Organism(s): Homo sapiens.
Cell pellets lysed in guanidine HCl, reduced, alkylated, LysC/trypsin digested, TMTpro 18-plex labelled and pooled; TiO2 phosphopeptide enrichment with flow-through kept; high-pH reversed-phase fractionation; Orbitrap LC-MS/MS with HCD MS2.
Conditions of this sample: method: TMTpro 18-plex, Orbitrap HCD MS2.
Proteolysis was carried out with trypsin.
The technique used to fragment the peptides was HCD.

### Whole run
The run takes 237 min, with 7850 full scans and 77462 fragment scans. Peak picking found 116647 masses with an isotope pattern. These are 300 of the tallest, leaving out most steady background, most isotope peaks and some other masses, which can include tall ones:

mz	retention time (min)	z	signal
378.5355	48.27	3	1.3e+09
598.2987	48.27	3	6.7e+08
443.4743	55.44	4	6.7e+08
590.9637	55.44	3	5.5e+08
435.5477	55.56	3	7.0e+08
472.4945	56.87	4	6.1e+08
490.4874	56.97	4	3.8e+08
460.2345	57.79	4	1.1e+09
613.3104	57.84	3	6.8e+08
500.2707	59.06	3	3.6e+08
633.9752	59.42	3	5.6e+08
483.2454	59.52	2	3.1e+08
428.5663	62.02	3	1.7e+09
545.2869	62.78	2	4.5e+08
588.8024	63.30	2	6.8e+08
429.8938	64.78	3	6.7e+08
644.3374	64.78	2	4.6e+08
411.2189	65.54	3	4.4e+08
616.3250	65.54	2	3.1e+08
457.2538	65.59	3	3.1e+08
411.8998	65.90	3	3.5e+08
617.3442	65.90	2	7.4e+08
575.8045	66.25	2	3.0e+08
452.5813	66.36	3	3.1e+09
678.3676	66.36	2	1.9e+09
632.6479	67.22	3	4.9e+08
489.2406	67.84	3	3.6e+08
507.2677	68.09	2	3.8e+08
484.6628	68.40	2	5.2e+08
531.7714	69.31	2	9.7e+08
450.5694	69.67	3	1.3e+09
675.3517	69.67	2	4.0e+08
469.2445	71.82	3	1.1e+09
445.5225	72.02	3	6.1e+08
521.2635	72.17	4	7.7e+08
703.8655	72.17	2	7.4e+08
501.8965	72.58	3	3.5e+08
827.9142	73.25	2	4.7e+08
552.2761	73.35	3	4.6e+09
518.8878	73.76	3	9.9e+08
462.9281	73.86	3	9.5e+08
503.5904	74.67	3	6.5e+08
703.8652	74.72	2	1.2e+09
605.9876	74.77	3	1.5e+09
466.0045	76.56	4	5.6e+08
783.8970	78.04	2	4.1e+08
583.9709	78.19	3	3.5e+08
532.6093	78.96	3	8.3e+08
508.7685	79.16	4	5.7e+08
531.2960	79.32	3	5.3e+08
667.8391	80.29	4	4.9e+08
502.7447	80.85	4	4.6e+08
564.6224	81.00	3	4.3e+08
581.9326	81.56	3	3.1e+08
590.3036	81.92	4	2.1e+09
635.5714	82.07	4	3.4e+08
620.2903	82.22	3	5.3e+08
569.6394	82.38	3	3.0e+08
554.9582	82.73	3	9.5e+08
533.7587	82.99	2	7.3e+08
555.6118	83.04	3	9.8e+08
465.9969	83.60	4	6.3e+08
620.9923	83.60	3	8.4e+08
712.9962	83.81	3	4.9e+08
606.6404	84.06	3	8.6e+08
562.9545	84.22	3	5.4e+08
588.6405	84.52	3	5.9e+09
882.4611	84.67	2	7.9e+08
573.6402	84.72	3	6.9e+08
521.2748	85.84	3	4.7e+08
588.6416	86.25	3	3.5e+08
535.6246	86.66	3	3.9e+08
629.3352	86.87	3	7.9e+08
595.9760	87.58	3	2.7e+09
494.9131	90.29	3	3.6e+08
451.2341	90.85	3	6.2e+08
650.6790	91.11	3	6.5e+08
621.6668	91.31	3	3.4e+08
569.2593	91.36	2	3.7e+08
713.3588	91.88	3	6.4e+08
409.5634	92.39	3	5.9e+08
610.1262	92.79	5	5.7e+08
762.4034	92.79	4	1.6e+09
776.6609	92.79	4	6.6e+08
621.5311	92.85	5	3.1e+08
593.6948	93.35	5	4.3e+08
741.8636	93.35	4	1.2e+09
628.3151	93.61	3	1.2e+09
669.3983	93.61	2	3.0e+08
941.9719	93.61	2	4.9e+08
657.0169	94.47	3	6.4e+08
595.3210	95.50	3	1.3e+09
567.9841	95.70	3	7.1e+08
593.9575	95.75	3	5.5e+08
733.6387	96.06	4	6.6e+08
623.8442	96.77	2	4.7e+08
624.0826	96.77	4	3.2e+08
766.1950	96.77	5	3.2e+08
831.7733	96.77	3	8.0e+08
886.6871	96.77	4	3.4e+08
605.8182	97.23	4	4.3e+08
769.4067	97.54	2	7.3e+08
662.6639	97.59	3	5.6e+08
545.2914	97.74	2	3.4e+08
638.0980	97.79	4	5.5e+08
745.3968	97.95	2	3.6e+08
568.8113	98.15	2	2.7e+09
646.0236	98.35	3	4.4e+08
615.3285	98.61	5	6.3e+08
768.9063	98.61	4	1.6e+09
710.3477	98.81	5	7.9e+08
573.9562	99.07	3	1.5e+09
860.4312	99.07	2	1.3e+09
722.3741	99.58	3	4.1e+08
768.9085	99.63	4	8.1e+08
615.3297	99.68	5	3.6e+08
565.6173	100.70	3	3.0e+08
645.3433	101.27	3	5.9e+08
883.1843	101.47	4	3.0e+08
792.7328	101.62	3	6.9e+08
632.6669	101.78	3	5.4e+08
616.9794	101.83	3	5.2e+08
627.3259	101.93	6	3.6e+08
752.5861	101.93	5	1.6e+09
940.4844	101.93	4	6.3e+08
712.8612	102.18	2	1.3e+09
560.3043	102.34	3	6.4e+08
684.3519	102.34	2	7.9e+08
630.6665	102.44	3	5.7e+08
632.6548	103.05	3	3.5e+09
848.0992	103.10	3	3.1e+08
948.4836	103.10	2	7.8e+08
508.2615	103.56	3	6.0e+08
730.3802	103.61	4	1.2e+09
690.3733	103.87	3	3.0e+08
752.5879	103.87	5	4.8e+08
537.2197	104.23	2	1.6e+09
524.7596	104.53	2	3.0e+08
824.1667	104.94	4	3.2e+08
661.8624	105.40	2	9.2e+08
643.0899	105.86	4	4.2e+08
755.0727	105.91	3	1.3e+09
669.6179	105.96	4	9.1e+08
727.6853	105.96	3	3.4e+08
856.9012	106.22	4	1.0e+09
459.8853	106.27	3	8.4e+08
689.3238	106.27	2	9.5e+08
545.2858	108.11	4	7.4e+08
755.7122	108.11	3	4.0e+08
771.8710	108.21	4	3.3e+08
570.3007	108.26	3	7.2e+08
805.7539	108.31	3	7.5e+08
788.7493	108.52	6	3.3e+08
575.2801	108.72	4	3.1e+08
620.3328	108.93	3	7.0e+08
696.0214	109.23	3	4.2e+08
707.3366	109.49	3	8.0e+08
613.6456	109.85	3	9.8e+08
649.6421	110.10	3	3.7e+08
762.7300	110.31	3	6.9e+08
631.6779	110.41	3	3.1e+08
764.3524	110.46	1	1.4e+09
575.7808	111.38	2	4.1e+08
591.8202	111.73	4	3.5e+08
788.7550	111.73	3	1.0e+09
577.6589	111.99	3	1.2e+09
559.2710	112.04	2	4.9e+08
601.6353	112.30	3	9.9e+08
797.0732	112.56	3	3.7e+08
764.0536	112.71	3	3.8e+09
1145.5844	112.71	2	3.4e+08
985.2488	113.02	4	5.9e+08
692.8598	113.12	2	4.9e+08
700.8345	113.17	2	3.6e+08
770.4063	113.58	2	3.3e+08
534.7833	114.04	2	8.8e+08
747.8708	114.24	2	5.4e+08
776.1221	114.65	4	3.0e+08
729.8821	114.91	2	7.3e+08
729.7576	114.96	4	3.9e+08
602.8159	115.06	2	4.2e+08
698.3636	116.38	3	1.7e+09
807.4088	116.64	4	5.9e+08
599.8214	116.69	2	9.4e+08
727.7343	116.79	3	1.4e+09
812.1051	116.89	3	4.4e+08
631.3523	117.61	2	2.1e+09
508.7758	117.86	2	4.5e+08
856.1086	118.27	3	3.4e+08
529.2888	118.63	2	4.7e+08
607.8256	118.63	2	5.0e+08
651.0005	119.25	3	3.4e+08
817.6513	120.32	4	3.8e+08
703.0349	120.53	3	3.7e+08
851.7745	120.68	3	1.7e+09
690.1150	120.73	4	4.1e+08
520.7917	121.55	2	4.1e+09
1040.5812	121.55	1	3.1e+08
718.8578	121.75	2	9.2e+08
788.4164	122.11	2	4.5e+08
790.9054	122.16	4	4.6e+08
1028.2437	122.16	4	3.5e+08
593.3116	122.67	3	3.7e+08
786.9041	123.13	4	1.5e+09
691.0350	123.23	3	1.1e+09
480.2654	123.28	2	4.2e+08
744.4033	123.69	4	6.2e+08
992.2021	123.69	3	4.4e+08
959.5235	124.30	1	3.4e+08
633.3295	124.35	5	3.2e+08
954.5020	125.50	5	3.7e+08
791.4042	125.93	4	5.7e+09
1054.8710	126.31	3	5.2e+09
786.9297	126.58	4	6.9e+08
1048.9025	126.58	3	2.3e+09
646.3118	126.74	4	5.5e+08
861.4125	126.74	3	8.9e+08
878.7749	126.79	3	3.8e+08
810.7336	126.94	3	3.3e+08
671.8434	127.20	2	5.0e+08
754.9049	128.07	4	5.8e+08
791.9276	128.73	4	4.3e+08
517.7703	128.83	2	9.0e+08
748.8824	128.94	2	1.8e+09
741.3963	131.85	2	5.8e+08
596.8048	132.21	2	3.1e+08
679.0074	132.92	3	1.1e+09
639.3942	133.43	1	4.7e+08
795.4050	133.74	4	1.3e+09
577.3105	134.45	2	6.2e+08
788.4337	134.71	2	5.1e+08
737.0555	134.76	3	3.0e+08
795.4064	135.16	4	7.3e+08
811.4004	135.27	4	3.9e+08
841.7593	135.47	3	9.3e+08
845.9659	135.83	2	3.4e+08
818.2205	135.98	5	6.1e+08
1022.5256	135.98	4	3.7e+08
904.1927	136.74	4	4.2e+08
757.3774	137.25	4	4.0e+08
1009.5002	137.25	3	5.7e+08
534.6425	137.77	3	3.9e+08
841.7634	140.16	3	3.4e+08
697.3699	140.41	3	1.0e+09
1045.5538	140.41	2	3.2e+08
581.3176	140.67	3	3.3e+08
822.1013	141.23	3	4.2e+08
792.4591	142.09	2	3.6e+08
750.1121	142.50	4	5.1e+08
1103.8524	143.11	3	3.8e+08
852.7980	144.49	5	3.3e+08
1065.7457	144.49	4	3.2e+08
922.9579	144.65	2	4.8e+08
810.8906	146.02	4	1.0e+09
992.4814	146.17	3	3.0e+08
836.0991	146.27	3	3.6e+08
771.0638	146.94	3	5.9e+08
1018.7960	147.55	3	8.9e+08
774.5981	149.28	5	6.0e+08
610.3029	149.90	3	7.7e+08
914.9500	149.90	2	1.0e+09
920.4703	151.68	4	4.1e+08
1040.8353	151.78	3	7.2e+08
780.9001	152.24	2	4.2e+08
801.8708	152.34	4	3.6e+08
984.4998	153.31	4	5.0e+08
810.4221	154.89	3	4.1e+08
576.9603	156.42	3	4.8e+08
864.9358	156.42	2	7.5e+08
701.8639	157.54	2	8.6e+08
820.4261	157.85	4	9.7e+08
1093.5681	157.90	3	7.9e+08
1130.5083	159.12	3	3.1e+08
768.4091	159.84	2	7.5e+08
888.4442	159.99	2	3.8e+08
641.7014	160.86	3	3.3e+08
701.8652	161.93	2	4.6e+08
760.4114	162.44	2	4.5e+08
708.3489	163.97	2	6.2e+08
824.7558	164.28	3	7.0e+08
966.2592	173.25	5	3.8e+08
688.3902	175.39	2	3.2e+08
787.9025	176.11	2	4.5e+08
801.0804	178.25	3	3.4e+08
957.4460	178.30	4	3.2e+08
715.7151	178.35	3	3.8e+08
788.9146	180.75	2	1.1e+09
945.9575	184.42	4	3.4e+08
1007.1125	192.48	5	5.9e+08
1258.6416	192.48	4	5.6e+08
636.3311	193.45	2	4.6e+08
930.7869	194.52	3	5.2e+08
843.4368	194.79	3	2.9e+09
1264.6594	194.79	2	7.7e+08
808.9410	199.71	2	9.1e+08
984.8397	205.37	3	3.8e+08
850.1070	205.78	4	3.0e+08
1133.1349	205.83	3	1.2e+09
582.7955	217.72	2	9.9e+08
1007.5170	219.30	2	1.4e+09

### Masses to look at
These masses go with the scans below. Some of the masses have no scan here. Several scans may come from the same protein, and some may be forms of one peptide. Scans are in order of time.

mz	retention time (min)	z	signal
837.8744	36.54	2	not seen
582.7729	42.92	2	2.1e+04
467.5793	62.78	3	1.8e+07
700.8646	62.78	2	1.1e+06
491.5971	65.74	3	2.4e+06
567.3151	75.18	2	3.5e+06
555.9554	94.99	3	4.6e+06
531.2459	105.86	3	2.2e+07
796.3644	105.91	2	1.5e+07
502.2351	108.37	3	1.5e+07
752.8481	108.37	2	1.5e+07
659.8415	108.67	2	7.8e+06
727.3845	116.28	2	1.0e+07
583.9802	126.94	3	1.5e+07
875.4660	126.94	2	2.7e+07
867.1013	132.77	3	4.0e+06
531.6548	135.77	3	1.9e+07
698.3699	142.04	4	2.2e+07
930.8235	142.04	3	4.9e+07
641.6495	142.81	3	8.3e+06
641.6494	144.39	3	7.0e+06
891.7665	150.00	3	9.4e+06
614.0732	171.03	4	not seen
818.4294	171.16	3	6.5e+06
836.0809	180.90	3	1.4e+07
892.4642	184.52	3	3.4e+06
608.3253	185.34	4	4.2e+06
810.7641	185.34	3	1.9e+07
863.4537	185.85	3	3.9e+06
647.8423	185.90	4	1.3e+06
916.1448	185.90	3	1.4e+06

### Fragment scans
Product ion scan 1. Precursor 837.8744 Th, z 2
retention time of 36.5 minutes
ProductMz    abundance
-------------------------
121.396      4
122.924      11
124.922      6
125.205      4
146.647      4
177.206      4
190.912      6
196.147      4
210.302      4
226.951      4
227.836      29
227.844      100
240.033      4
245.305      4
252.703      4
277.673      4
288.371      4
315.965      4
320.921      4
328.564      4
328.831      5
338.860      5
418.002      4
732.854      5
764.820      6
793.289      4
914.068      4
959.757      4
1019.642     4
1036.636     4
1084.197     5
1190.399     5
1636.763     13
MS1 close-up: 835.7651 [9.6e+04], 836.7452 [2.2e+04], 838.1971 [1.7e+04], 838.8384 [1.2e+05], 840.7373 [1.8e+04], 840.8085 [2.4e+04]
Top candidate: unknown

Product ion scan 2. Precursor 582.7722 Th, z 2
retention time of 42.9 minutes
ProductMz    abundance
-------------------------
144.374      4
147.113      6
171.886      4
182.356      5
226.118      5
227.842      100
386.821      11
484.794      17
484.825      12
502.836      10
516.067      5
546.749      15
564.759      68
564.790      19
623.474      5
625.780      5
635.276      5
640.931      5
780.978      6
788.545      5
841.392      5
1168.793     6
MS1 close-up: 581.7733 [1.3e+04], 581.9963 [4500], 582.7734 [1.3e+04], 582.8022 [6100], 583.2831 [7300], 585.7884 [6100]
Top candidate: unassigned

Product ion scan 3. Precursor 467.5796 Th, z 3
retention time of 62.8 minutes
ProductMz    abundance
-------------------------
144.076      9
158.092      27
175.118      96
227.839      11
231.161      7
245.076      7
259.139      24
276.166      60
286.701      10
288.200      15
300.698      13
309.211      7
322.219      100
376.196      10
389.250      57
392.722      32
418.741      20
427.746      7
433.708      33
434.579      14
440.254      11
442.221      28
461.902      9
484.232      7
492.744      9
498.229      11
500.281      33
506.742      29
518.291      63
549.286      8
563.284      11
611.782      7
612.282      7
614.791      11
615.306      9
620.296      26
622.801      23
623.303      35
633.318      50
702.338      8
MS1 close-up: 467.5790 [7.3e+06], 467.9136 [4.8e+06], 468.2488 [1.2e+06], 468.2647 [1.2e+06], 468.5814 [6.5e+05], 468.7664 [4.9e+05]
Top candidate: [+304.2071]-RRC[+47.9847]DELTR
Estimated confidence: fairly confident
Competing matches: none found
Peak identities: 175.118 y1; 518.291 y4; 276.166 y2; 389.250 y3; 633.318 y5; 500.281 y4-H2O; 433.708 b4-NH3 2+; 506.742 b5 2+; 442.221 b4 2+; 158.092 y1-NH3; 259.139 y2-NH3; 300.698 b2-NH3 2+; 563.284 b6 2+; 498.229 b5-NH3 2+; 376.196 b3-NH3 2+; 615.306 y5-H2O; 461.902 p-NH3 3+; 245.076 DE internal; 231.161 b1 2+; 309.211 b2 2+

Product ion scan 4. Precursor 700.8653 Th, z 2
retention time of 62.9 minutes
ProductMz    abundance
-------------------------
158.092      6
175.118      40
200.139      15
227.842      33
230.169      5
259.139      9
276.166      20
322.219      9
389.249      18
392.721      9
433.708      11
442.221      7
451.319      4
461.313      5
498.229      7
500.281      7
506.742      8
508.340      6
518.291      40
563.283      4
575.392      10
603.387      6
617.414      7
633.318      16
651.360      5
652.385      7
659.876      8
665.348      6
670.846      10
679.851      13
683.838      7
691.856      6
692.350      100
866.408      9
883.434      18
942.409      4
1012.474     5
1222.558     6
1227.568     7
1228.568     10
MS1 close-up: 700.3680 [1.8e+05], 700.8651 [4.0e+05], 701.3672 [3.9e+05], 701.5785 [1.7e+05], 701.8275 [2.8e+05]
The same neutral mass as scan 3, at another charge and at about the same time. The peaks in common include scan 3's b4 2+, b5 2+, b6 2+, y1, y2, y3, y4 and y5.
Top candidate: [+304.2071]-RRC[+47.9847]DELTR
Estimated confidence: fairly confident
Competing matches: none found
Peak identities: 692.350 p-NH3 2+; 175.118 y1; 518.291 y4; 276.166 y2; 389.249 y3; 883.434 b4; 633.318 y5; 433.708 b4-NH3 2+; 866.408 b4-NH3; 259.139 y2-NH3; 506.742 b5 2+; 442.221 b4 2+; 498.229 b5-NH3 2+; 617.414 b2; 500.281 y4-H2O; 691.856 p-H2O 2+; 158.092 y1-NH3; 1012.474 b5; 461.313 b1; 563.283 b6 2+

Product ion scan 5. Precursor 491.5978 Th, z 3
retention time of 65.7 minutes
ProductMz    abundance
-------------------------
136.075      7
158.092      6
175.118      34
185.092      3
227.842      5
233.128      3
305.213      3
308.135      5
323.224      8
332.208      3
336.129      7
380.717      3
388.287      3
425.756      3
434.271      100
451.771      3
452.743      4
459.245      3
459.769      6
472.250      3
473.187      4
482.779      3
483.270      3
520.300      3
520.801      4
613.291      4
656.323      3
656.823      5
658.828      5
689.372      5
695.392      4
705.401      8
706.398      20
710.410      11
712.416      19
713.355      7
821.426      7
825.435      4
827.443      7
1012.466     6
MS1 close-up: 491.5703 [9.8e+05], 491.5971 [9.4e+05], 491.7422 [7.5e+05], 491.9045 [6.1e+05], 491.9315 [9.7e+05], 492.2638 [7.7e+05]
Top candidate: [+304.2071]-RPSDSGPPAER
Estimated confidence: confident
Competing matches: none found
Peak identities: 175.118 y1; 713.355 y7; 158.092 y1-NH3; 1012.466 y10; 452.743 b6 2+; 472.250 y4; 305.213 tag ion; 380.717 b4 2+

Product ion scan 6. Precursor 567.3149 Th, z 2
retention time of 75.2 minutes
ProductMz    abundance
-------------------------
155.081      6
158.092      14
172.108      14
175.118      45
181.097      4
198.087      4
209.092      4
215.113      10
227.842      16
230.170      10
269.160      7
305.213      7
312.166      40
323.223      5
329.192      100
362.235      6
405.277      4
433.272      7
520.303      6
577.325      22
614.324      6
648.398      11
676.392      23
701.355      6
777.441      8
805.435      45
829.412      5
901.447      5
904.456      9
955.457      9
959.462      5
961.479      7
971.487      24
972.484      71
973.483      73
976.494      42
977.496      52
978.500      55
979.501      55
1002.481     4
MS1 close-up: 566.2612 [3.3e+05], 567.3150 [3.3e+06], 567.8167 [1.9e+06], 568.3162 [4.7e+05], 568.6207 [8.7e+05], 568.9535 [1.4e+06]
Top candidate: [+304.2071]-GASGVEPGR
Estimated confidence: confident
Competing matches: none found
Peak identities: 329.192 y3; 175.118 y1; 805.435 b6; 312.166 y3-NH3; 676.392 b5; 577.325 b4; 158.092 y1-NH3; 648.398 a5; 215.113 y2-NH3; 777.441 a6; 305.213 tag ion; 433.272 b2; 614.324 y6; 520.303 b3; 701.355 y7; 362.235 b1; 405.277 a2

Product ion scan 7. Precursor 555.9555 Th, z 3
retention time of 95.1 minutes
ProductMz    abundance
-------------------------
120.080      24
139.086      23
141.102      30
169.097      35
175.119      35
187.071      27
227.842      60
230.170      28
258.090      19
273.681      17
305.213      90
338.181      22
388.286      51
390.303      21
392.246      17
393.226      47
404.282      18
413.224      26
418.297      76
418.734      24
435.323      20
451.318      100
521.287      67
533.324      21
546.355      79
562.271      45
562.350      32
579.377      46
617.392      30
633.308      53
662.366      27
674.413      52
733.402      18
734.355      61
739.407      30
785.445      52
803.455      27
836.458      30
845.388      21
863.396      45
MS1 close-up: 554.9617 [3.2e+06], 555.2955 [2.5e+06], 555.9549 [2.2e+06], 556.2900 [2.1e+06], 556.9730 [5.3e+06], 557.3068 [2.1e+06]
Top candidate: [+304.2071]-LQAGEETASHYR
Estimated confidence: confident
Competing matches: none found
Peak identities: 305.213 tag ion; 546.355 b2; 418.297 b1; 734.355 y6; 633.308 y5; 674.413 b4; 785.445 b5-H2O; 562.271 y4; 863.396 y7; 175.119 y1; 617.392 b3; 803.455 b5; 187.071 GE internal; 338.181 y2; 845.388 y7-H2O; 390.303 a1

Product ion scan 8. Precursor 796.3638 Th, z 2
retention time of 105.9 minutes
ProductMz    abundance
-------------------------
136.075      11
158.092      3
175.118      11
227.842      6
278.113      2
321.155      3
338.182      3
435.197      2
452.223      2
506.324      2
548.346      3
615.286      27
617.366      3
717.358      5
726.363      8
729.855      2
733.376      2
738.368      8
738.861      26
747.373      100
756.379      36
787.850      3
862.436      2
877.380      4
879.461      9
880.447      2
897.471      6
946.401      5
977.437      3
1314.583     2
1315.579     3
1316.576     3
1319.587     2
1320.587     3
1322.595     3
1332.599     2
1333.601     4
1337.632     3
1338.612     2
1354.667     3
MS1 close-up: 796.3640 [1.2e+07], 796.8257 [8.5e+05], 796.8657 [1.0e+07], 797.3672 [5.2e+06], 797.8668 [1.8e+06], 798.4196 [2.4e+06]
Top candidate: [+304.2071]-SRS[+79.9663]FDYNYR
Estimated confidence: confident
Competing matches: none found
Peak identities: 747.373 p-H3PO4 2+; 615.286 y4; 175.118 y1; 136.075 imm(Y); 879.461 b5-H3PO4; 946.401 y7-H3PO4; 877.380 y6; 158.092 y1-NH3; 321.155 y2-NH3; 617.366 b3-H3PO4; 977.437 b5; 338.182 y2; 548.346 b2; 787.850 p-NH3 2+; 435.197 y3-NH3; 278.113 YN internal; 452.223 y3

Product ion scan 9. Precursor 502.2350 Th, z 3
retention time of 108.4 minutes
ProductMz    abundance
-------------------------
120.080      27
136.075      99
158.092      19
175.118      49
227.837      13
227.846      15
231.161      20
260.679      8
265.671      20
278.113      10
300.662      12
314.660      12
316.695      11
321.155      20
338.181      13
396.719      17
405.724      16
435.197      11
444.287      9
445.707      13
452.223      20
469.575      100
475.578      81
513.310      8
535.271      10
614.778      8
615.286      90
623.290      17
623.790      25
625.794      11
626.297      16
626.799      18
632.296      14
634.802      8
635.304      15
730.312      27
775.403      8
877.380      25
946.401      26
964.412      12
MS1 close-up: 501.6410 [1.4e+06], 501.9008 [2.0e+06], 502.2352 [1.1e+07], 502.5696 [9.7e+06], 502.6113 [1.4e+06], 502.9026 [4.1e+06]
Against scan 8, this peptide measures about 87.03 Da lighter. Recurring here: scan 8's y1, y2, y3, y4 and y6.
Top candidate: [+304.2071]-RS[+79.9663]FDYNYR
Estimated confidence: confident
Competing matches: none found
Peak identities: 469.575 p-H3PO4 3+; 136.075 imm(Y); 615.286 y4; 175.118 y1; 120.080 imm(F); 730.312 y5; 946.401 y7-H3PO4; 877.380 y6; 321.155 y2-NH3; 265.671 b2-H3PO4 2+; 231.161 b1 2+; 452.223 y3; 158.092 y1-NH3; 396.719 b4-H3PO4 2+; 445.707 b4 2+; 338.181 y2; 314.660 b2 2+; 435.197 y3-NH3; 278.113 YN internal; 535.271 b6-H3PO4 2+

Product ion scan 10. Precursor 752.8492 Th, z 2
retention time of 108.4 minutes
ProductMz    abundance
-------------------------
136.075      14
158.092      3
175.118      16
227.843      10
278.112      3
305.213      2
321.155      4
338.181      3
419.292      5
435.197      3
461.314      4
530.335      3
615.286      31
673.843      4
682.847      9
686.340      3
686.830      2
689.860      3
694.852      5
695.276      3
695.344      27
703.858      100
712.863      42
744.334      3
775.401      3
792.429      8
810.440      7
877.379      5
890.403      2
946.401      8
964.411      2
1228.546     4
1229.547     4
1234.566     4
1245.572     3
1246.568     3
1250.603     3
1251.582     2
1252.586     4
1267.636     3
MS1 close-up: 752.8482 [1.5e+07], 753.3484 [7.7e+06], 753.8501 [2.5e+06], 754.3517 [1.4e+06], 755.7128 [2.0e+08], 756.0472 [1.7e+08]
Same neutral mass as scan 9, in a different charge state and at about the same time. The peaks in common include that scan's y1, y2, y4 and y6.
Top candidate: [+304.2071]-RS[+79.9663]FDYNYR
Estimated confidence: confident
Competing matches: none found
Peak identities: 703.858 p-H3PO4 2+; 615.286 y4; 175.118 y1; 136.075 imm(Y); 792.429 b4-H3PO4; 946.401 y7-H3PO4; 877.379 y6; 461.314 b1; 321.155 y2-NH3; 530.335 b2-H3PO4; 158.092 y1-NH3; 338.181 y2; 744.334 p-NH3 2+; 278.112 YN internal; 435.197 y3-NH3; 890.403 b4; 305.213 tag ion

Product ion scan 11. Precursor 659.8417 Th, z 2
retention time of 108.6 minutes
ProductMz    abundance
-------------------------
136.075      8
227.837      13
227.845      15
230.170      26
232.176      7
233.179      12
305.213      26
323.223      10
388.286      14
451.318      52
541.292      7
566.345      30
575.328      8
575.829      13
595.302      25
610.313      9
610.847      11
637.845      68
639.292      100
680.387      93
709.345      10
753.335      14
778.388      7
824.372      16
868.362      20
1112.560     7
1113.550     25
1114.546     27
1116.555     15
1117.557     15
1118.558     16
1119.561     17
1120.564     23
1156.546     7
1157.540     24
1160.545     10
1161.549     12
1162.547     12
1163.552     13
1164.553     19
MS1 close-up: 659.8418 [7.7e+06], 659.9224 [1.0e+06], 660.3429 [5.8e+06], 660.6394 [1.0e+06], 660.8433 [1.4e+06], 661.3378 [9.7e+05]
Top candidate: no reliable match

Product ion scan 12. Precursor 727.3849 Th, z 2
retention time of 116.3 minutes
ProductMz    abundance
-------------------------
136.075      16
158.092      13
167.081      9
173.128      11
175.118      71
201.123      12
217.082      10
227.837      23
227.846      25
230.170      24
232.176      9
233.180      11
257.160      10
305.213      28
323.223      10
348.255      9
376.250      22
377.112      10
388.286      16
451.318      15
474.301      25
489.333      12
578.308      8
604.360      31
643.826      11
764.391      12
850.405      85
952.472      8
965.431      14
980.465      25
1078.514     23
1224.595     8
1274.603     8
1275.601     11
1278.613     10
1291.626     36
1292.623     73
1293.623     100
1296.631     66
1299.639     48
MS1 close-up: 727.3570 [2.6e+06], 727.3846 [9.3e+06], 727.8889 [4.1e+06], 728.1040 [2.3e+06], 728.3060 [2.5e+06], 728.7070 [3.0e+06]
Top candidate: [+304.2071]-ALDC[+57.0215]SEVTVR
Estimated confidence: confident
Competing matches: none found
Peak identities: 850.405 y7; 175.118 y1; 604.360 b3; 305.213 tag ion; 980.465 b6; 474.301 y4; 1078.514 y9; 376.250 b1; 965.431 y8; 158.092 y1-NH3; 764.391 b4; 489.333 b2; 377.112 C[+57.0215]SE internal; 257.160 y2-NH3; 348.255 a1; 952.472 a6

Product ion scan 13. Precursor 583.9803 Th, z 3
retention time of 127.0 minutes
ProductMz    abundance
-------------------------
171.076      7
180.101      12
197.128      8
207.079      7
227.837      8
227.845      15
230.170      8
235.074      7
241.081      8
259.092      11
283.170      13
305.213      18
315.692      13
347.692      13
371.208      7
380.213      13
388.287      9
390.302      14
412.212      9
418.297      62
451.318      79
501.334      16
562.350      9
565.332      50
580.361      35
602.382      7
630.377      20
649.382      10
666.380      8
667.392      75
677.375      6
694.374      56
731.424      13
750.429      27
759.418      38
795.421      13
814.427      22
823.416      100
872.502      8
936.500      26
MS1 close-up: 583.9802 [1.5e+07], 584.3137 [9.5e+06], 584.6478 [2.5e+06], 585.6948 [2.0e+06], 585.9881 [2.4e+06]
Top candidate: [+304.2071]-LM[+15.9949]EEIM[+15.9949]SEK[+304.2071]
Estimated confidence: confident
Competing matches: none found
Peak identities: 823.416 b4; 451.318 y1; 667.392 y3; 418.297 b1; 694.374 b3; 565.332 b2; 759.418 b4-CH4SO; 580.361 y2; 750.429 y4-CH4SO; 936.500 b5; 814.427 y4; 630.377 b3-CH4SO; 305.213 tag ion; 501.334 b2-CH4SO; 390.302 a1; 795.421 a4; 259.092 EE internal; 649.382 y3-H2O; 562.350 y2-H2O; 872.502 b5-CH4SO; 241.081 EE-H2O internal; 666.380 a3; 207.079 M[+15.9949]S-CO internal; 235.074 M[+15.9949]S internal

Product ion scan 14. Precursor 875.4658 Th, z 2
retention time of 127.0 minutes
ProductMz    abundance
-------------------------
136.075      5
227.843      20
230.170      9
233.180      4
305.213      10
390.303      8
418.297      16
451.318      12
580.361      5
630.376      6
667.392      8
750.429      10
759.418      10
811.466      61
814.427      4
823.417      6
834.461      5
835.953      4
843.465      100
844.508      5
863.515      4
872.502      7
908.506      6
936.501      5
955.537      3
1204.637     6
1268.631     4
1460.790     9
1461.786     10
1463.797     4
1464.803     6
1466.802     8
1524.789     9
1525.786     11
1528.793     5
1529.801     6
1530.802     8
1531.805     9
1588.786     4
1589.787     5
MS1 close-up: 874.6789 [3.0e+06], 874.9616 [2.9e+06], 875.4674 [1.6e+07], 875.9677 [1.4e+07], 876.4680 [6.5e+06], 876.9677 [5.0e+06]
Same neutral mass as scan 13, at another charge and at about the same time. The peaks in common include scan 13's b1, b4, b5, y1, y2, y3 and y4.
Top candidate: [+304.2071]-LM[+15.9949]EEIM[+15.9949]SEK[+304.2071]
Estimated confidence: fairly confident
Competing matches: none found
Peak identities: 843.465 p-CH4SO 2+; 418.297 b1; 451.318 y1; 759.418 b4-CH4SO; 750.429 y4-CH4SO; 305.213 tag ion; 390.303 a1; 667.392 y3; 872.502 b5-CH4SO; 908.506 a5; 823.417 b4; 630.376 b3-CH4SO; 936.501 b5; 580.361 y2; 814.427 y4; 863.515 y5-CH4SO; 1268.631 y8-CH4SO

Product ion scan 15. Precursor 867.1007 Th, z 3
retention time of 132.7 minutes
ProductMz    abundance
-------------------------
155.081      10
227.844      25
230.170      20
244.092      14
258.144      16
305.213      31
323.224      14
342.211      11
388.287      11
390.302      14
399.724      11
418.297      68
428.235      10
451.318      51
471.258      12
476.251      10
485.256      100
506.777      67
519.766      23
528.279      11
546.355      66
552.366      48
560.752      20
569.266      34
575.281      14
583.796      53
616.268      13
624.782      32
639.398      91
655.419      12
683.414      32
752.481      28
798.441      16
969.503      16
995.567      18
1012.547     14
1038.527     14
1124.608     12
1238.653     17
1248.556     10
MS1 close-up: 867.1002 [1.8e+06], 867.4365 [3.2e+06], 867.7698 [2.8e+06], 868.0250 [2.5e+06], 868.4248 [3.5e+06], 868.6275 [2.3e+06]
Top candidate: [+304.2071]-LC[+57.0215]REAM[+15.9949]RLQAGEETASHYR picked at isotope +1
Estimated confidence: tentative
Competing matches: [+304.2071]-LSTTEC[+57.0215]VDAGGESHANNTK[+304.2071] [doubtful]
More than one peptide fits the precursor and some of the fragments.
Peak identities for the leading candidate: 418.297 b1; 624.782 y11 2+; 305.213 tag ion; 560.752 y10 2+; 390.302 a1; 616.268 y11-NH3 2+; 1248.556 y11

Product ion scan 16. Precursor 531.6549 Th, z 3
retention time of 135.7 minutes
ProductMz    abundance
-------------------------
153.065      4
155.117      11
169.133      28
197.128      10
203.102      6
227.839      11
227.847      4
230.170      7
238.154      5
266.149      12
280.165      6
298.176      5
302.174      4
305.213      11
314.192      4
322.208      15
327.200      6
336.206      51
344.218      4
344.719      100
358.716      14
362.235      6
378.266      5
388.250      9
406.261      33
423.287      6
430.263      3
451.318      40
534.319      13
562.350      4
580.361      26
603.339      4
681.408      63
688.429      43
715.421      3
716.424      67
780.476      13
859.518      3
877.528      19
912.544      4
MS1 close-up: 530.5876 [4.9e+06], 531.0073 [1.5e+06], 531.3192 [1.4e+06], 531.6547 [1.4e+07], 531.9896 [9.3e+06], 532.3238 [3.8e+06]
Top candidate: unidentified

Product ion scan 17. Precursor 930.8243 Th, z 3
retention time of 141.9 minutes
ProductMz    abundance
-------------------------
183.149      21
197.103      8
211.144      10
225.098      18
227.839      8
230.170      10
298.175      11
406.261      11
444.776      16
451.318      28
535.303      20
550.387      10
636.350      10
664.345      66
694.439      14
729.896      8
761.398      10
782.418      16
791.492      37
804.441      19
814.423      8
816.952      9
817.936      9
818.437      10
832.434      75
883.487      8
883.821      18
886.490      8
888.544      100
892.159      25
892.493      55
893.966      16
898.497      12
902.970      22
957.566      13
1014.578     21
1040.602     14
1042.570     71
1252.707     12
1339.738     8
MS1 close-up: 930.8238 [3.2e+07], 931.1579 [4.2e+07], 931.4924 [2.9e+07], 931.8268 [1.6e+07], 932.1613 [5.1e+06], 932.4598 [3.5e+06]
Top candidate: [+304.2071]-TEEPAPIPISHSATS[+79.9663]PPGSVK[+304.2071]
Estimated confidence: confident
Competing matches: none found
Peak identities: 888.544 y6; 832.434 b5; 1042.570 b7; 664.345 b3; 791.492 y5; 451.318 y1; 902.970 b15-H3PO4 2+; 1014.578 a7; 183.149 PI-CO internal; 535.303 b2; 804.441 a5; 225.098 SH internal; 444.776 y6 2+; 782.418 b12 2+; 694.439 y4; 957.566 y7-H3PO4; 1252.707 b9; 298.175 PIS internal; 406.261 b1; 211.144 PI internal; 636.350 a3; 761.398 b4; 550.387 y2; 818.437 b13 2+ 13C; 817.936 b13 2+; 1339.738 b10; 197.103 SH-CO internal; 729.896 b11-H2O 2+; 814.423 b5-H2O

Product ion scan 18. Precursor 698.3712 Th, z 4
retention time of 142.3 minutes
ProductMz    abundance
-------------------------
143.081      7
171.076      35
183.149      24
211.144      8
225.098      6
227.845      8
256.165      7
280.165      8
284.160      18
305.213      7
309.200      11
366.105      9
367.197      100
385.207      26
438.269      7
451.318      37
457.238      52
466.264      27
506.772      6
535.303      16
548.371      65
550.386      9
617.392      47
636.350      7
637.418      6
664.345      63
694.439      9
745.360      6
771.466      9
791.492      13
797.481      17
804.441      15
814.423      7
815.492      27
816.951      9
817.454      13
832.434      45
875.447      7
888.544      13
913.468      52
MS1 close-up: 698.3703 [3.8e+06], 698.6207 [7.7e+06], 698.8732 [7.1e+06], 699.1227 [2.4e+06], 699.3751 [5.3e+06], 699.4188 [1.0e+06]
The same neutral mass as scan 17, in a different charge state and at about the same time. Recurring here: scan 17's b2, b3, b5, y1, y2, y4, y5 and y6.
Top candidate: [+304.2071]-TEEPAPIPISHSATS[+79.9663]PPGSVK[+304.2071]
Estimated confidence: tentative
Competing matches: [+304.2071]-TEEPAPIPIS[+79.9663]HSATSPPGSVK[+304.2071] [doubtful]; [+304.2071]-TEEPAPIPISHS[+79.9663]ATSPPGSVK[+304.2071] [doubtful]; [+304.2071]-TEEPAPIPISHSAT[+79.9663]SPPGSVK[+304.2071] [doubtful]
Too few site-determining ions to place the modification firmly.
Peak identities for the leading candidate: 664.345 b3; 832.434 b5; 451.318 y1; 535.303 b2; 804.441 a5; 888.544 y6; 791.492 y5; 550.386 y2; 694.439 y4; 366.105 TS[+79.9663]P internal; 305.213 tag ion; 636.350 a3; 814.423 b5-H2O; 637.418 y3

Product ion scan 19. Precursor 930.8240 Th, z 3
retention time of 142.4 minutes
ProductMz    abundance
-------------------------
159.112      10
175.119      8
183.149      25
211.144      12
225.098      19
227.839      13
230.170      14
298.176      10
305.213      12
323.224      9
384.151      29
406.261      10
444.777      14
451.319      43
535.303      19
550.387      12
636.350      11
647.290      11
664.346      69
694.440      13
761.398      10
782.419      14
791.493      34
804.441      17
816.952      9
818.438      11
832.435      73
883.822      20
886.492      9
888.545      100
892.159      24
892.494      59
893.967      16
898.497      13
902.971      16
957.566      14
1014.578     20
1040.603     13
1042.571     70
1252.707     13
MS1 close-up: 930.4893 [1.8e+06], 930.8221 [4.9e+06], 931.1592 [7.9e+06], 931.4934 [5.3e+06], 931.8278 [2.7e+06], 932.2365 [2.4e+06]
The same precursor as scan 17. Shared peaks include that scan's b9, b12 2+, y1, y2, y4, y5, y6 and y6 2+.
Top candidate: [+304.2071]-TEEPAPIPISHSATS[+79.9663]PPGSVK[+304.2071]
Estimated confidence: fairly confident
Competing matches: none found
Peak identities: 888.545 y6; 832.435 b5; 1042.571 b7; 664.346 b3; 451.319 y1; 791.493 y5; 183.149 PI-CO internal; 1014.578 a7; 535.303 b2; 225.098 SH internal; 804.441 a5; 902.971 b15-H3PO4 2+; 444.777 y6 2+; 957.566 y7-H3PO4; 782.419 b12 2+; 1252.707 b9; 694.440 y4; 550.387 y2; 211.144 PI internal; 305.213 tag ion; 636.350 a3; 298.176 PIS internal; 406.261 b1; 761.398 b4

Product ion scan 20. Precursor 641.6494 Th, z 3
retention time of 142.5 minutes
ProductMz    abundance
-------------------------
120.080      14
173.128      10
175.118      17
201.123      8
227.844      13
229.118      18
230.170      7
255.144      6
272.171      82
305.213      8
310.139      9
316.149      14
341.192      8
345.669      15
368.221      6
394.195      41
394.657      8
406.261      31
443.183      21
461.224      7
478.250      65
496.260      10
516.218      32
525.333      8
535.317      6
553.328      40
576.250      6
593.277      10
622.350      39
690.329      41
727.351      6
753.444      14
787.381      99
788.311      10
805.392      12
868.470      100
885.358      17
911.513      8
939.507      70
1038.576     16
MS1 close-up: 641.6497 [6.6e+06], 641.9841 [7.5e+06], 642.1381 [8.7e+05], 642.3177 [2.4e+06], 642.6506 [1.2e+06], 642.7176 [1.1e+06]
Top candidate: [+304.2071]-TFSLDAVPPDHS[+79.9663]PR
Estimated confidence: confident
Competing matches: none found
Peak identities: 868.470 b5; 787.381 y7-H3PO4; 272.171 y2; 939.507 b6; 478.250 y4-H3PO4; 690.329 y6-H3PO4; 394.195 y7-H3PO4 2+; 553.328 b2; 622.350 b3-H2O; 406.261 b1; 443.183 y7 2+; 229.118 LD internal; 885.358 y7; 175.118 y1; 1038.576 b7; 345.669 y6-H3PO4 2+; 753.444 b4; 316.149 SLD internal; 120.080 imm(F); 173.128 SL-CO internal; 593.277 y5-H3PO4; 788.311 y6; 310.139 PPD internal; 201.123 SL internal; 394.657 y6 2+; 305.213 tag ion; 341.192 y3-H3PO4; 525.333 a2; 911.513 a6; 255.144 y2-NH3; 535.317 b2-H2O

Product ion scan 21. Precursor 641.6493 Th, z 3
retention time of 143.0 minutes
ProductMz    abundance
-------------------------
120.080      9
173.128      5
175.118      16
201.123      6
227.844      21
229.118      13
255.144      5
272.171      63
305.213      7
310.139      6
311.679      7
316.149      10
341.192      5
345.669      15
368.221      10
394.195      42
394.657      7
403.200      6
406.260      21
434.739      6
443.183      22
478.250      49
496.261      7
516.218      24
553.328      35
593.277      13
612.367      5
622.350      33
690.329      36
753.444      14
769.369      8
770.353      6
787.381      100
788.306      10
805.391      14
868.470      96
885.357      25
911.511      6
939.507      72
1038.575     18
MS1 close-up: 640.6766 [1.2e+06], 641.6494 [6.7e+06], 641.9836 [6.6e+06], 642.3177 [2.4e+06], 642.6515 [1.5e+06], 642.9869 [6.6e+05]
Same precursor as scan 20. Recurring here: that scan's b6, b7, y1, y2, y6, y6 2+, y7 and y7 2+.
Top candidate: [+304.2071]-TFSLDAVPPDHS[+79.9663]PR
Estimated confidence: confident
Competing matches: none found
Peak identities: 787.381 y7-H3PO4; 868.470 b5; 939.507 b6; 272.171 y2; 478.250 y4-H3PO4; 394.195 y7-H3PO4 2+; 690.329 y6-H3PO4; 553.328 b2; 622.350 b3-H2O; 885.357 y7; 443.183 y7 2+; 406.260 b1; 1038.575 b7; 175.118 y1; 345.669 y6-H3PO4 2+; 753.444 b4; 229.118 LD internal; 593.277 y5-H3PO4; 788.306 y6; 316.149 SLD internal; 120.080 imm(F); 305.213 tag ion; 394.657 y6 2+; 310.139 PPD internal; 201.123 SL internal; 911.511 a6; 255.144 y2-NH3; 341.192 y3-H3PO4; 173.128 SL-CO internal; 612.367 a3

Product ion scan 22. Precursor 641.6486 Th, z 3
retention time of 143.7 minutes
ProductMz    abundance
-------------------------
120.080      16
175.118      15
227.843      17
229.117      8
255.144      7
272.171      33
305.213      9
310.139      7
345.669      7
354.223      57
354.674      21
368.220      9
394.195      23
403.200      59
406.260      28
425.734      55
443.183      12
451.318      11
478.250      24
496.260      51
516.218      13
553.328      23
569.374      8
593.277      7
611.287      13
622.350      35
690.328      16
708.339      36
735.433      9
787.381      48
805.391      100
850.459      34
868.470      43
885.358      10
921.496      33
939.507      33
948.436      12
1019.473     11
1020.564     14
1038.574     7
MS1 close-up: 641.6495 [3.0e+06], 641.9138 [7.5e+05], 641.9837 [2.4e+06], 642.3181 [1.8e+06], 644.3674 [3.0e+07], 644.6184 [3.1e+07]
Same precursor as scan 21. A modification may sit on another residue here, which would move the fragments between the two sites. Shared peaks include scan 21's b1, b2, y1 and y2.
Top candidate: [+304.2071]-TFS[+79.9663]LDAVPPDHSPR
Estimated confidence: confident
Competing matches: none found
Peak identities: 805.391 y7; 403.200 y7 2+; 496.260 y4; 787.381 y7-H2O; 708.339 y6; 622.350 b3-H3PO4; 850.459 b5-H3PO4; 272.171 y2; 921.496 b6-H3PO4; 406.260 b1; 478.250 y4-H2O; 553.328 b2; 394.195 y7-H2O 2+; 354.674 y6 2+; 690.328 y6-H2O; 120.080 imm(F); 175.118 y1; 1020.564 b7-H3PO4; 611.287 y5; 948.436 b5; 1019.473 b6; 735.433 b4-H3PO4; 305.213 tag ion; 229.117 LD internal; 255.144 y2-NH3; 310.139 PPD internal; 345.669 y6-H2O 2+; 593.277 y5-H2O

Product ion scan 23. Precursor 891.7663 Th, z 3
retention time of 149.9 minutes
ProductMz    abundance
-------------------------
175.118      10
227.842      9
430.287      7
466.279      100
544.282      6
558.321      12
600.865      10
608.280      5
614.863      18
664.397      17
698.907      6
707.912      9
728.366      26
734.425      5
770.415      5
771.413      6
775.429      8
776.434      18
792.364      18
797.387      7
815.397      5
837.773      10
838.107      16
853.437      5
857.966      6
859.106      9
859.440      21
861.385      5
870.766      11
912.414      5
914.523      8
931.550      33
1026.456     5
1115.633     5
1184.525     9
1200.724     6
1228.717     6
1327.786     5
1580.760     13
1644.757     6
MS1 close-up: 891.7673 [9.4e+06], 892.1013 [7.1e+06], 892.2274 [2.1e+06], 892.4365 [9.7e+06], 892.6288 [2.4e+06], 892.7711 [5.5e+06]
Top candidate: [+304.2071]-LRELDPSLVSANDS[+79.9663]PSGM[+15.9949]QTR
Estimated confidence: fairly confident
Competing matches: none found
Peak identities: 466.279 b5 2+; 931.550 b5; 728.366 y7-CH4SO; 859.440 p-H3PO4 3+ 13C; 792.364 y7; 614.863 b8 2+; 664.397 b9 2+; 558.321 b7 2+; 175.118 y1; 707.912 b10 2+; 859.106 p-H3PO4 3+; 914.523 b5-NH3; 857.966 b13 2+; 1228.717 b8; 698.907 b10-H2O 2+; 544.282 y5-CH4SO; 1644.757 y16-H3PO4; 1200.724 a8; 1115.633 b7; 608.280 y5; 861.385 y8-H3PO4; 1327.786 b9; 734.425 b11-H2O 2+

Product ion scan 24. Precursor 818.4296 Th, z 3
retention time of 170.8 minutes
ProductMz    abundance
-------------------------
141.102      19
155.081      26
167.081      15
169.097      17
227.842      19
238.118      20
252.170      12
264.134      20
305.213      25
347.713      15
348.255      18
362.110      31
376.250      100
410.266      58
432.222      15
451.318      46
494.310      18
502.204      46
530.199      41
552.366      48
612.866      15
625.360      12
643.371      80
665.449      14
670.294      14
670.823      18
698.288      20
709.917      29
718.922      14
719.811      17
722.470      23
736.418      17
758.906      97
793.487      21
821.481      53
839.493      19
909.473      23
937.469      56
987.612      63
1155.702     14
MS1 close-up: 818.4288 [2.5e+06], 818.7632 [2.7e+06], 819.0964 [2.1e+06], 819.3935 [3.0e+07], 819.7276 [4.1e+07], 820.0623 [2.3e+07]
Top candidate: [+304.2071]-APST[+79.9663]PVPPS[+79.9663]PAPAPGLTK[+304.2071]
Estimated confidence: leaning
Competing matches: [+304.2071]-APS[+79.9663]TPVPPS[+79.9663]PAPAPGLTK[+304.2071] [doubtful]
Too few site-determining ions to place the modification firmly.
Peak identities for the leading candidate: 376.250 b1; 758.906 y12 2+; 643.371 b4-H3PO4; 987.612 y7; 410.266 y5 2+; 937.469 b6; 552.366 y2; 451.318 y1; 530.199 PPS[+79.9663]PA internal; 362.110 PPS[+79.9663] internal; 709.917 y12-H3PO4 2+; 155.081 PG internal; 305.213 tag ion; 909.473 a6; 722.470 y4; 141.102 PA-CO internal; 839.493 b6-H3PO4; 494.310 y7 2+; 348.255 a1; 169.097 PA internal; 612.866 y10-H3PO4 2+; 1155.702 y9; 665.449 y3

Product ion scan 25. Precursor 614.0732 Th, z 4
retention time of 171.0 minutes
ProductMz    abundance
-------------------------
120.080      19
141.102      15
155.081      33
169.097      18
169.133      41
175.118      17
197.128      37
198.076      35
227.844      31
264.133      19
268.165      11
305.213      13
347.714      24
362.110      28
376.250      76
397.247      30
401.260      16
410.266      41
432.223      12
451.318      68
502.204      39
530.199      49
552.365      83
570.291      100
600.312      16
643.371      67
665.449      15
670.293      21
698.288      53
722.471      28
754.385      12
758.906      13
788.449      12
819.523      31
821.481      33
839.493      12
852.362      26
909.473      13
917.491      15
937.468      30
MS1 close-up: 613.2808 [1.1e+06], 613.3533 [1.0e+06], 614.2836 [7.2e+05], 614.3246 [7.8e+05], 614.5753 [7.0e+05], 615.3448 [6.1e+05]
Top candidate: [+304.2071]-APST[+79.9663]PVPPS[+79.9663]PAPAPGLTK[+304.2071]
Estimated confidence: leaning
Competing matches: [+304.2071]-APS[+79.9663]TPVPPS[+79.9663]PAPAPGLTK[+304.2071] [doubtful]
Too few site-determining ions to place the modification firmly.
Peak identities for the leading candidate: 552.365 y2; 376.250 b1; 451.318 y1; 643.371 b4-H3PO4; 530.199 PPS[+79.9663]PA internal; 410.266 y5 2+; 819.523 y5; 937.468 b6; 722.471 y4; 362.110 PPS[+79.9663] internal; 401.260 y5-H2O 2+; 665.449 y3; 305.213 tag ion; 909.473 a6; 758.906 y12 2+; 839.493 b6-H3PO4; 268.165 PGL internal

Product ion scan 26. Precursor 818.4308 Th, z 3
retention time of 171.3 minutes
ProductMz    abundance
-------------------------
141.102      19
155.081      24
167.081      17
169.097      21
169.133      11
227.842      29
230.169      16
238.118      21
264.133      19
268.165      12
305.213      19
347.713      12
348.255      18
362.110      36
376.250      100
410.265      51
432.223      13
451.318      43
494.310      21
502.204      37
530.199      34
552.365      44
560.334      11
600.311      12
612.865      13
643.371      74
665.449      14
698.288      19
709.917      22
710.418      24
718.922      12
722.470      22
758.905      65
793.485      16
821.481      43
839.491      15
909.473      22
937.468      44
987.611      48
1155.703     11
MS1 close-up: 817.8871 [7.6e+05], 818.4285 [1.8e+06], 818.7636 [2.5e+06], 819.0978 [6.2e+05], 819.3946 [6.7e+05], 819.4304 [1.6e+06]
Top candidate: [+304.2071]-APST[+79.9663]PVPPS[+79.9663]PAPAPGLTK[+304.2071]
Estimated confidence: confident
Competing matches: none found
Peak identities: 376.250 b1; 643.371 b4-H3PO4; 758.905 y12 2+; 410.265 y5 2+; 987.611 y7; 937.468 b6; 552.365 y2; 451.318 y1; 362.110 PPS[+79.9663] internal; 530.199 PPS[+79.9663]PA internal; 155.081 PG internal; 710.418 y12-H3PO4 2+ 13C; 722.470 y4; 709.917 y12-H3PO4 2+; 909.473 a6; 169.097 PA internal; 494.310 y7 2+; 141.102 PA-CO internal; 305.213 tag ion; 348.255 a1; 839.491 b6-H3PO4; 665.449 y3; 612.865 y10-H3PO4 2+; 268.165 PGL internal; 1155.703 y9; 560.334 b3

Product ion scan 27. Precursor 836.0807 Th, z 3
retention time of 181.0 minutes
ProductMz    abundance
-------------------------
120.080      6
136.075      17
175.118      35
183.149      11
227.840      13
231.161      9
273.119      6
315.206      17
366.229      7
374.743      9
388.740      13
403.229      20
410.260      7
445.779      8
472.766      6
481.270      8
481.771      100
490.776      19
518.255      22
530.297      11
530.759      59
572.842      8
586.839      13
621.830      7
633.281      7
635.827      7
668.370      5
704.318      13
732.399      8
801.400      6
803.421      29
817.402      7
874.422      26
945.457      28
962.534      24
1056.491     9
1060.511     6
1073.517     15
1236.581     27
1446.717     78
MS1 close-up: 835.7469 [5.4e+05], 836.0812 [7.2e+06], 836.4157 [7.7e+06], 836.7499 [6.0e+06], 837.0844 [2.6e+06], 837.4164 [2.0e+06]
Top candidate: [+304.2071]-RVS[+79.9663]FADPIYQAGLADDIDR
Estimated confidence: confident
Competing matches: none found
Peak identities: 481.771 b6-H3PO4 2+; 1446.717 y13; 530.759 b6 2+; 175.118 y1; 803.421 p-H3PO4 3+; 945.457 y9; 1236.581 y11; 874.422 y8; 962.534 b6-H3PO4; 518.255 y4; 403.229 y3; 136.075 imm(Y); 315.206 b3-H3PO4 2+; 1073.517 y10; 704.318 y6; 388.740 b4-H3PO4 2+; 586.839 b8-H3PO4 2+; 530.297 b7-H3PO4 2+; 1056.491 y10-NH3; 231.161 b1 2+; 732.399 b10-H3PO4 2+; 817.402 y7; 633.281 y5; 635.827 b8 2+; 273.119 y2-NH3; 1060.511 b6; 120.080 imm(F); 668.370 b9-H3PO4 2+

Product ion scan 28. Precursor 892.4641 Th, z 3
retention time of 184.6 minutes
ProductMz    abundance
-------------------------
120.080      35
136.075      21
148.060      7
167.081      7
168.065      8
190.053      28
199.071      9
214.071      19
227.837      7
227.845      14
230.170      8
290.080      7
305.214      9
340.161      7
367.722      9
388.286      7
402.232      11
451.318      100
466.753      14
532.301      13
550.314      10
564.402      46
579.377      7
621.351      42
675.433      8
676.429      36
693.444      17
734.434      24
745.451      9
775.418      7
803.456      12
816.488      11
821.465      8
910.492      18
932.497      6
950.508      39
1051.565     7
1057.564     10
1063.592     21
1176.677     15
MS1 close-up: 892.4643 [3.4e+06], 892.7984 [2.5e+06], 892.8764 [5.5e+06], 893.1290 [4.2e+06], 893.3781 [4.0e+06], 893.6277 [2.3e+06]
Top candidate: [+304.2071]-SGTAISELIIEDNNAS[+79.9663]PQK[+304.2071]
Estimated confidence: confident
Competing matches: none found
Peak identities: 451.318 y1; 621.351 b4; 950.508 b7; 676.429 y3; 734.434 b5; 1063.592 b8; 1176.677 b9; 532.301 b3-H2O; 803.456 b6-H2O; 816.488 y5-H3PO4; 550.314 b3; 305.214 tag ion; 745.451 y4-H3PO4; 821.465 b6; 579.377 y2; 932.497 b7-H2O

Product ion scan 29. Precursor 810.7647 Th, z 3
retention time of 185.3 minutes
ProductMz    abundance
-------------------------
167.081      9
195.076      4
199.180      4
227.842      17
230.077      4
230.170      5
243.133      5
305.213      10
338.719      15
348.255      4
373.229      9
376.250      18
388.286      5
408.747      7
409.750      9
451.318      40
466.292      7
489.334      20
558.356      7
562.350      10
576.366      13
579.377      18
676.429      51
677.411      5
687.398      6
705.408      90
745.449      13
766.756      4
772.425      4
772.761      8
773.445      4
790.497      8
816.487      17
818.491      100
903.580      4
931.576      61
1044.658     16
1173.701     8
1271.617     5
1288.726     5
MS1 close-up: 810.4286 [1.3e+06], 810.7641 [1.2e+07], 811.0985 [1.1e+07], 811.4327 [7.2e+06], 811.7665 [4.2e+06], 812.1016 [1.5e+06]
Relative to scan 28, this peptide measures about 245.10 Da lighter. Shared peaks include scan 28's y1, y2 and y3. Moved by the same mass: scan 28's b4 to 376.250 (b1 here), b5 to 489.334 (b2 here), b6 to 576.366 (b3 here), b7 to 705.408 (b4 here), b8 to 818.491 (b5 here).
Top candidate: [+304.2071]-AISELIIEDNNAS[+79.9663]PQK[+304.2071]
Estimated confidence: confident
Competing matches: none found
Peak identities: 818.491 b5; 705.408 b4; 931.576 b6; 676.429 y3; 451.318 y1; 489.334 b2; 579.377 y2; 376.250 b1; 816.487 y5-H3PO4; 1044.658 b7; 338.719 y3 2+; 745.449 y4-H3PO4; 576.366 b3; 305.213 tag ion; 562.350 y2-NH3; 373.229 y4-H3PO4 2+; 790.497 a5; 1173.701 b8; 558.356 b3-H2O; 408.747 y5-H3PO4 2+; 687.398 b4-H2O; 1288.726 b9; 243.133 EL internal; 677.411 a4; 903.580 a6; 230.077 DN internal; 348.255 a1

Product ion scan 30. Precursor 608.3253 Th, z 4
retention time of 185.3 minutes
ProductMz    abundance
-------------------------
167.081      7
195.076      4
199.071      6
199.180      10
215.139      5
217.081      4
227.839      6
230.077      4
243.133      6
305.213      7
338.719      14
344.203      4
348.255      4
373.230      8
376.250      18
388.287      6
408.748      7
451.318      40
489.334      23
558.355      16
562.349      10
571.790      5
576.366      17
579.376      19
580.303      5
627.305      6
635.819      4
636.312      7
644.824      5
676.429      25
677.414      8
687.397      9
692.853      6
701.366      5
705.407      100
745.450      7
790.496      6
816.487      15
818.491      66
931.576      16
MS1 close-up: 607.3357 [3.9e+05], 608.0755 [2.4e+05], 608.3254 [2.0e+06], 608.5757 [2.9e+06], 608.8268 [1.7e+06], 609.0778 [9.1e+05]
The same neutral mass as scan 29, at another charge and at about the same time. The peaks in common include scan 29's b3, b4, b5, b6, y1, y2, y3 and y3 2+.
Top candidate: [+304.2071]-AISELIIEDNNAS[+79.9663]PQK[+304.2071]
Estimated confidence: confident
Competing matches: none found
Peak identities: 705.407 b4; 818.491 b5; 451.318 y1; 676.429 y3; 489.334 b2; 579.376 y2; 376.250 b1; 576.366 b3; 931.576 b6; 558.355 b3-H2O; 816.487 y5-H3PO4; 338.719 y3 2+; 562.349 y2-NH3; 687.397 b4-H2O; 677.414 a4; 373.230 y4-H3PO4 2+; 408.748 y5-H3PO4 2+; 745.450 y4-H3PO4; 305.213 tag ion; 790.496 a5; 199.071 SE-H2O internal; 243.133 EL internal; 701.366 y10-H3PO4 2+; 215.139 EL-CO internal; 580.303 y8-H3PO4 2+; 644.824 y9-H3PO4 2+; 348.255 a1; 217.081 SE internal; 230.077 DN internal

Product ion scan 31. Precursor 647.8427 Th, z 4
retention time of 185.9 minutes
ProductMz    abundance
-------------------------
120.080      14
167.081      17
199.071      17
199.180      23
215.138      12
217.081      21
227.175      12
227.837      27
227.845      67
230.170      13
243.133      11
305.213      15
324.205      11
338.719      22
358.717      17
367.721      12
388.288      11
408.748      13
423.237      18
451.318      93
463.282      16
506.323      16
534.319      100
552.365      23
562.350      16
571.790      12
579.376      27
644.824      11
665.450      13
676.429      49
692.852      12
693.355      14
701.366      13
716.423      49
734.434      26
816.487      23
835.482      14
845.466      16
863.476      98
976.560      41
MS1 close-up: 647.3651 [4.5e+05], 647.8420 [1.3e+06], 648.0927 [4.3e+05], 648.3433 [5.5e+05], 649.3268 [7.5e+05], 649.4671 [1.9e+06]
Relative to scan 28, this peptide measures about 87.03 Da lighter. Shared peaks include scan 28's y1, y2 and y3. Shifted by that mass: scan 28's b3 to 463.282 (b2 here), b4 to 534.319 (b3 here), b6 to 734.434 (b5 here), b7 to 863.476 (b6 here), b8 to 976.560 (b7 here).
Top candidate: [+304.2071]-GTAISELIIEDNNAS[+79.9663]PQK[+304.2071]
Estimated confidence: confident
Competing matches: none found
Peak identities: 534.319 b3; 863.476 b6; 451.318 y1; 676.429 y3; 716.423 b5-H2O; 976.560 b7; 579.376 y2; 734.434 b5; 816.487 y5-H3PO4; 199.180 LI-CO internal; 338.719 y3 2+; 217.081 SE internal; 199.071 SE-H2O internal; 562.350 y2-NH3; 845.466 b6-H2O; 506.323 a3; 463.282 b2; 305.213 tag ion; 835.482 a6; 701.366 y10-H3PO4 2+; 408.748 y5-H3PO4 2+; 215.138 EL-CO internal; 227.175 LI internal; 644.824 y9-H3PO4 2+; 243.133 EL internal

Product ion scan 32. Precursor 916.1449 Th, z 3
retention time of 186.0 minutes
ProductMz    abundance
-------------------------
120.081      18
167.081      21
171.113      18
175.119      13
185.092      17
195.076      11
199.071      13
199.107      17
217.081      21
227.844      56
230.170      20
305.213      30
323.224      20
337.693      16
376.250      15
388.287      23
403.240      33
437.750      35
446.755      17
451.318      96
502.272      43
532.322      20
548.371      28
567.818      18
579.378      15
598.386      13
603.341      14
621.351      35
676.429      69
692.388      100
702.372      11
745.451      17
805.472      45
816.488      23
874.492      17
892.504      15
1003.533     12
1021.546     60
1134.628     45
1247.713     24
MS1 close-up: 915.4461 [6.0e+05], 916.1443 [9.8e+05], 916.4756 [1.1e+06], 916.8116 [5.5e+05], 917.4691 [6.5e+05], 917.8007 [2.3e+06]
Against scan 28, the neutral mass is about 71.04 Da heavier. Shared peaks include scan 28's y1, y2 and y3. Moved by the same mass: that scan's b3 to 621.351 (b4 here), b4 to 692.388 (b5 here), b5 to 805.472 (b6 here), b6 to 892.504 (b7 here), b7 to 1021.546 (b8 here).
Top candidate: [+304.2071]-ASGTAISELIIEDNNAS[+79.9663]PQK[+304.2071]
Estimated confidence: confident
Competing matches: none found
Peak identities: 692.388 b5; 451.318 y1; 676.429 y3; 1021.546 b8; 805.472 b6; 1134.628 b9; 621.351 b4; 305.213 tag ion; 1247.713 b10; 816.488 y5-H3PO4; 217.081 SE internal; 745.451 y4-H3PO4; 874.492 b7-H2O; 892.504 b7; 579.378 y2; 376.250 b1; 603.341 b4-H2O; 199.071 SE-H2O internal; 1003.533 b8-H2O

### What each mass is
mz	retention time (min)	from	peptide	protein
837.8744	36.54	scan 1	no label	-
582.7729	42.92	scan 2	no label	-
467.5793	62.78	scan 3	[+304.2071]-RRC[+47.9847]DELTR	DDX5
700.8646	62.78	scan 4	[+304.2071]-RRC[+47.9847]DELTR	DDX5
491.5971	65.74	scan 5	[+304.2071]-RPSDSGPPAER	RTKN
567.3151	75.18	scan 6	[+304.2071]-GASGVEPGR	MCRS1
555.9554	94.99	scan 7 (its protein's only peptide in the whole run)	[+304.2071]-LQAGEETASHYR	NCDN (rests on one peptide)
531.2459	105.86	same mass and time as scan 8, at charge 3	[+304.2071]-SRS[+79.9663]FDYNYR	SRSF10
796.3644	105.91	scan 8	[+304.2071]-SRS[+79.9663]FDYNYR	SRSF10
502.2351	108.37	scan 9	[+304.2071]-RS[+79.9663]FDYNYR	SRSF10
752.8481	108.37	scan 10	[+304.2071]-RS[+79.9663]FDYNYR	SRSF10
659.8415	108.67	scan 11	no label	-
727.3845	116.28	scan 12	[+304.2071]-ALDC[+57.0215]SEVTVR	NAPRT
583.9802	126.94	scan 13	[+304.2071]-LM[+15.9949]EEIM[+15.9949]SEK[+304.2071]	DDX5
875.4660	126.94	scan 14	[+304.2071]-LM[+15.9949]EEIM[+15.9949]SEK[+304.2071]	DDX5
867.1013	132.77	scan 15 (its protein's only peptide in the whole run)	[+304.2071]-LC[+57.0215]REAM[+15.9949]RLQAGEETASHYR picked at isotope +1 (uncertain)	NCDN, if the peptide is right (rests on one peptide)
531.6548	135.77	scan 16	no label	-
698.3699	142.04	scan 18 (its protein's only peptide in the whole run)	[+304.2071]-TEEPAPIPISHSATS[+79.9663]PPGSVK[+304.2071] (site uncertain)	SALL1 (rests on one peptide)
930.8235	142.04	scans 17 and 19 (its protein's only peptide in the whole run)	[+304.2071]-TEEPAPIPISHSATS[+79.9663]PPGSVK[+304.2071]	SALL1 (rests on one peptide)
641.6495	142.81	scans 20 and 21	[+304.2071]-TFSLDAVPPDHS[+79.9663]PR	RTKN
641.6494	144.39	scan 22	[+304.2071]-TFS[+79.9663]LDAVPPDHSPR	RTKN
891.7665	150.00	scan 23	[+304.2071]-LRELDPSLVSANDS[+79.9663]PSGM[+15.9949]QTR	RIF1
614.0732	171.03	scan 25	[+304.2071]-APST[+79.9663]PVPPS[+79.9663]PAPAPGLTK[+304.2071] (site uncertain)	MCRS1
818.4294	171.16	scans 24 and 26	[+304.2071]-APST[+79.9663]PVPPS[+79.9663]PAPAPGLTK[+304.2071]	MCRS1
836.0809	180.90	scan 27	[+304.2071]-RVS[+79.9663]FADPIYQAGLADDIDR	RIF1
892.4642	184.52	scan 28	[+304.2071]-SGTAISELIIEDNNAS[+79.9663]PQK[+304.2071]	RIF1
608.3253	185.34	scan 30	[+304.2071]-AISELIIEDNNAS[+79.9663]PQK[+304.2071]	RIF1
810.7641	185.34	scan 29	[+304.2071]-AISELIIEDNNAS[+79.9663]PQK[+304.2071]	RIF1
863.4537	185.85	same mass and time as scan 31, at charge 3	[+304.2071]-GTAISELIIEDNNAS[+79.9663]PQK[+304.2071]	RIF1
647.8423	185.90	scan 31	[+304.2071]-GTAISELIIEDNNAS[+79.9663]PQK[+304.2071]	RIF1
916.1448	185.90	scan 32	[+304.2071]-ASGTAISELIIEDNNAS[+79.9663]PQK[+304.2071]	RIF1

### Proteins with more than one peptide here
- Scans 3, 4, 13 and 14: 2 peptides of Probable ATP-dependent RNA helicase DDX5 (DDX5, P17844). These scans cover residues 332-340 and 352-359 of its 614 residues.
- Scans 5, 20, 21 and 22: 2 peptides of Rhotekin (RTKN, Q9BST9). These scans cover residues 104-114 and 518-531 of its 563 residues.
- Scans 6, 24, 25 and 26: 2 peptides of Microspherule protein 1 (MCRS1, Q96EZ8). These scans cover residues 75-83 and 100-117 of its 462 residues.
- Scans 8, 9 and 10: 2 peptides of Serine/arginine-rich splicing factor 10 (SRSF10, O75494). These scans cover residues 131-139 of its 262 residues.
- Scans 23, 27, 28, 29, 30, 31 and 32: 6 peptides of Telomere-associated protein RIF1 (RIF1, Q5UIP0). These scans cover residues 2128-2168 and 2203-2221 of its 2472 residues.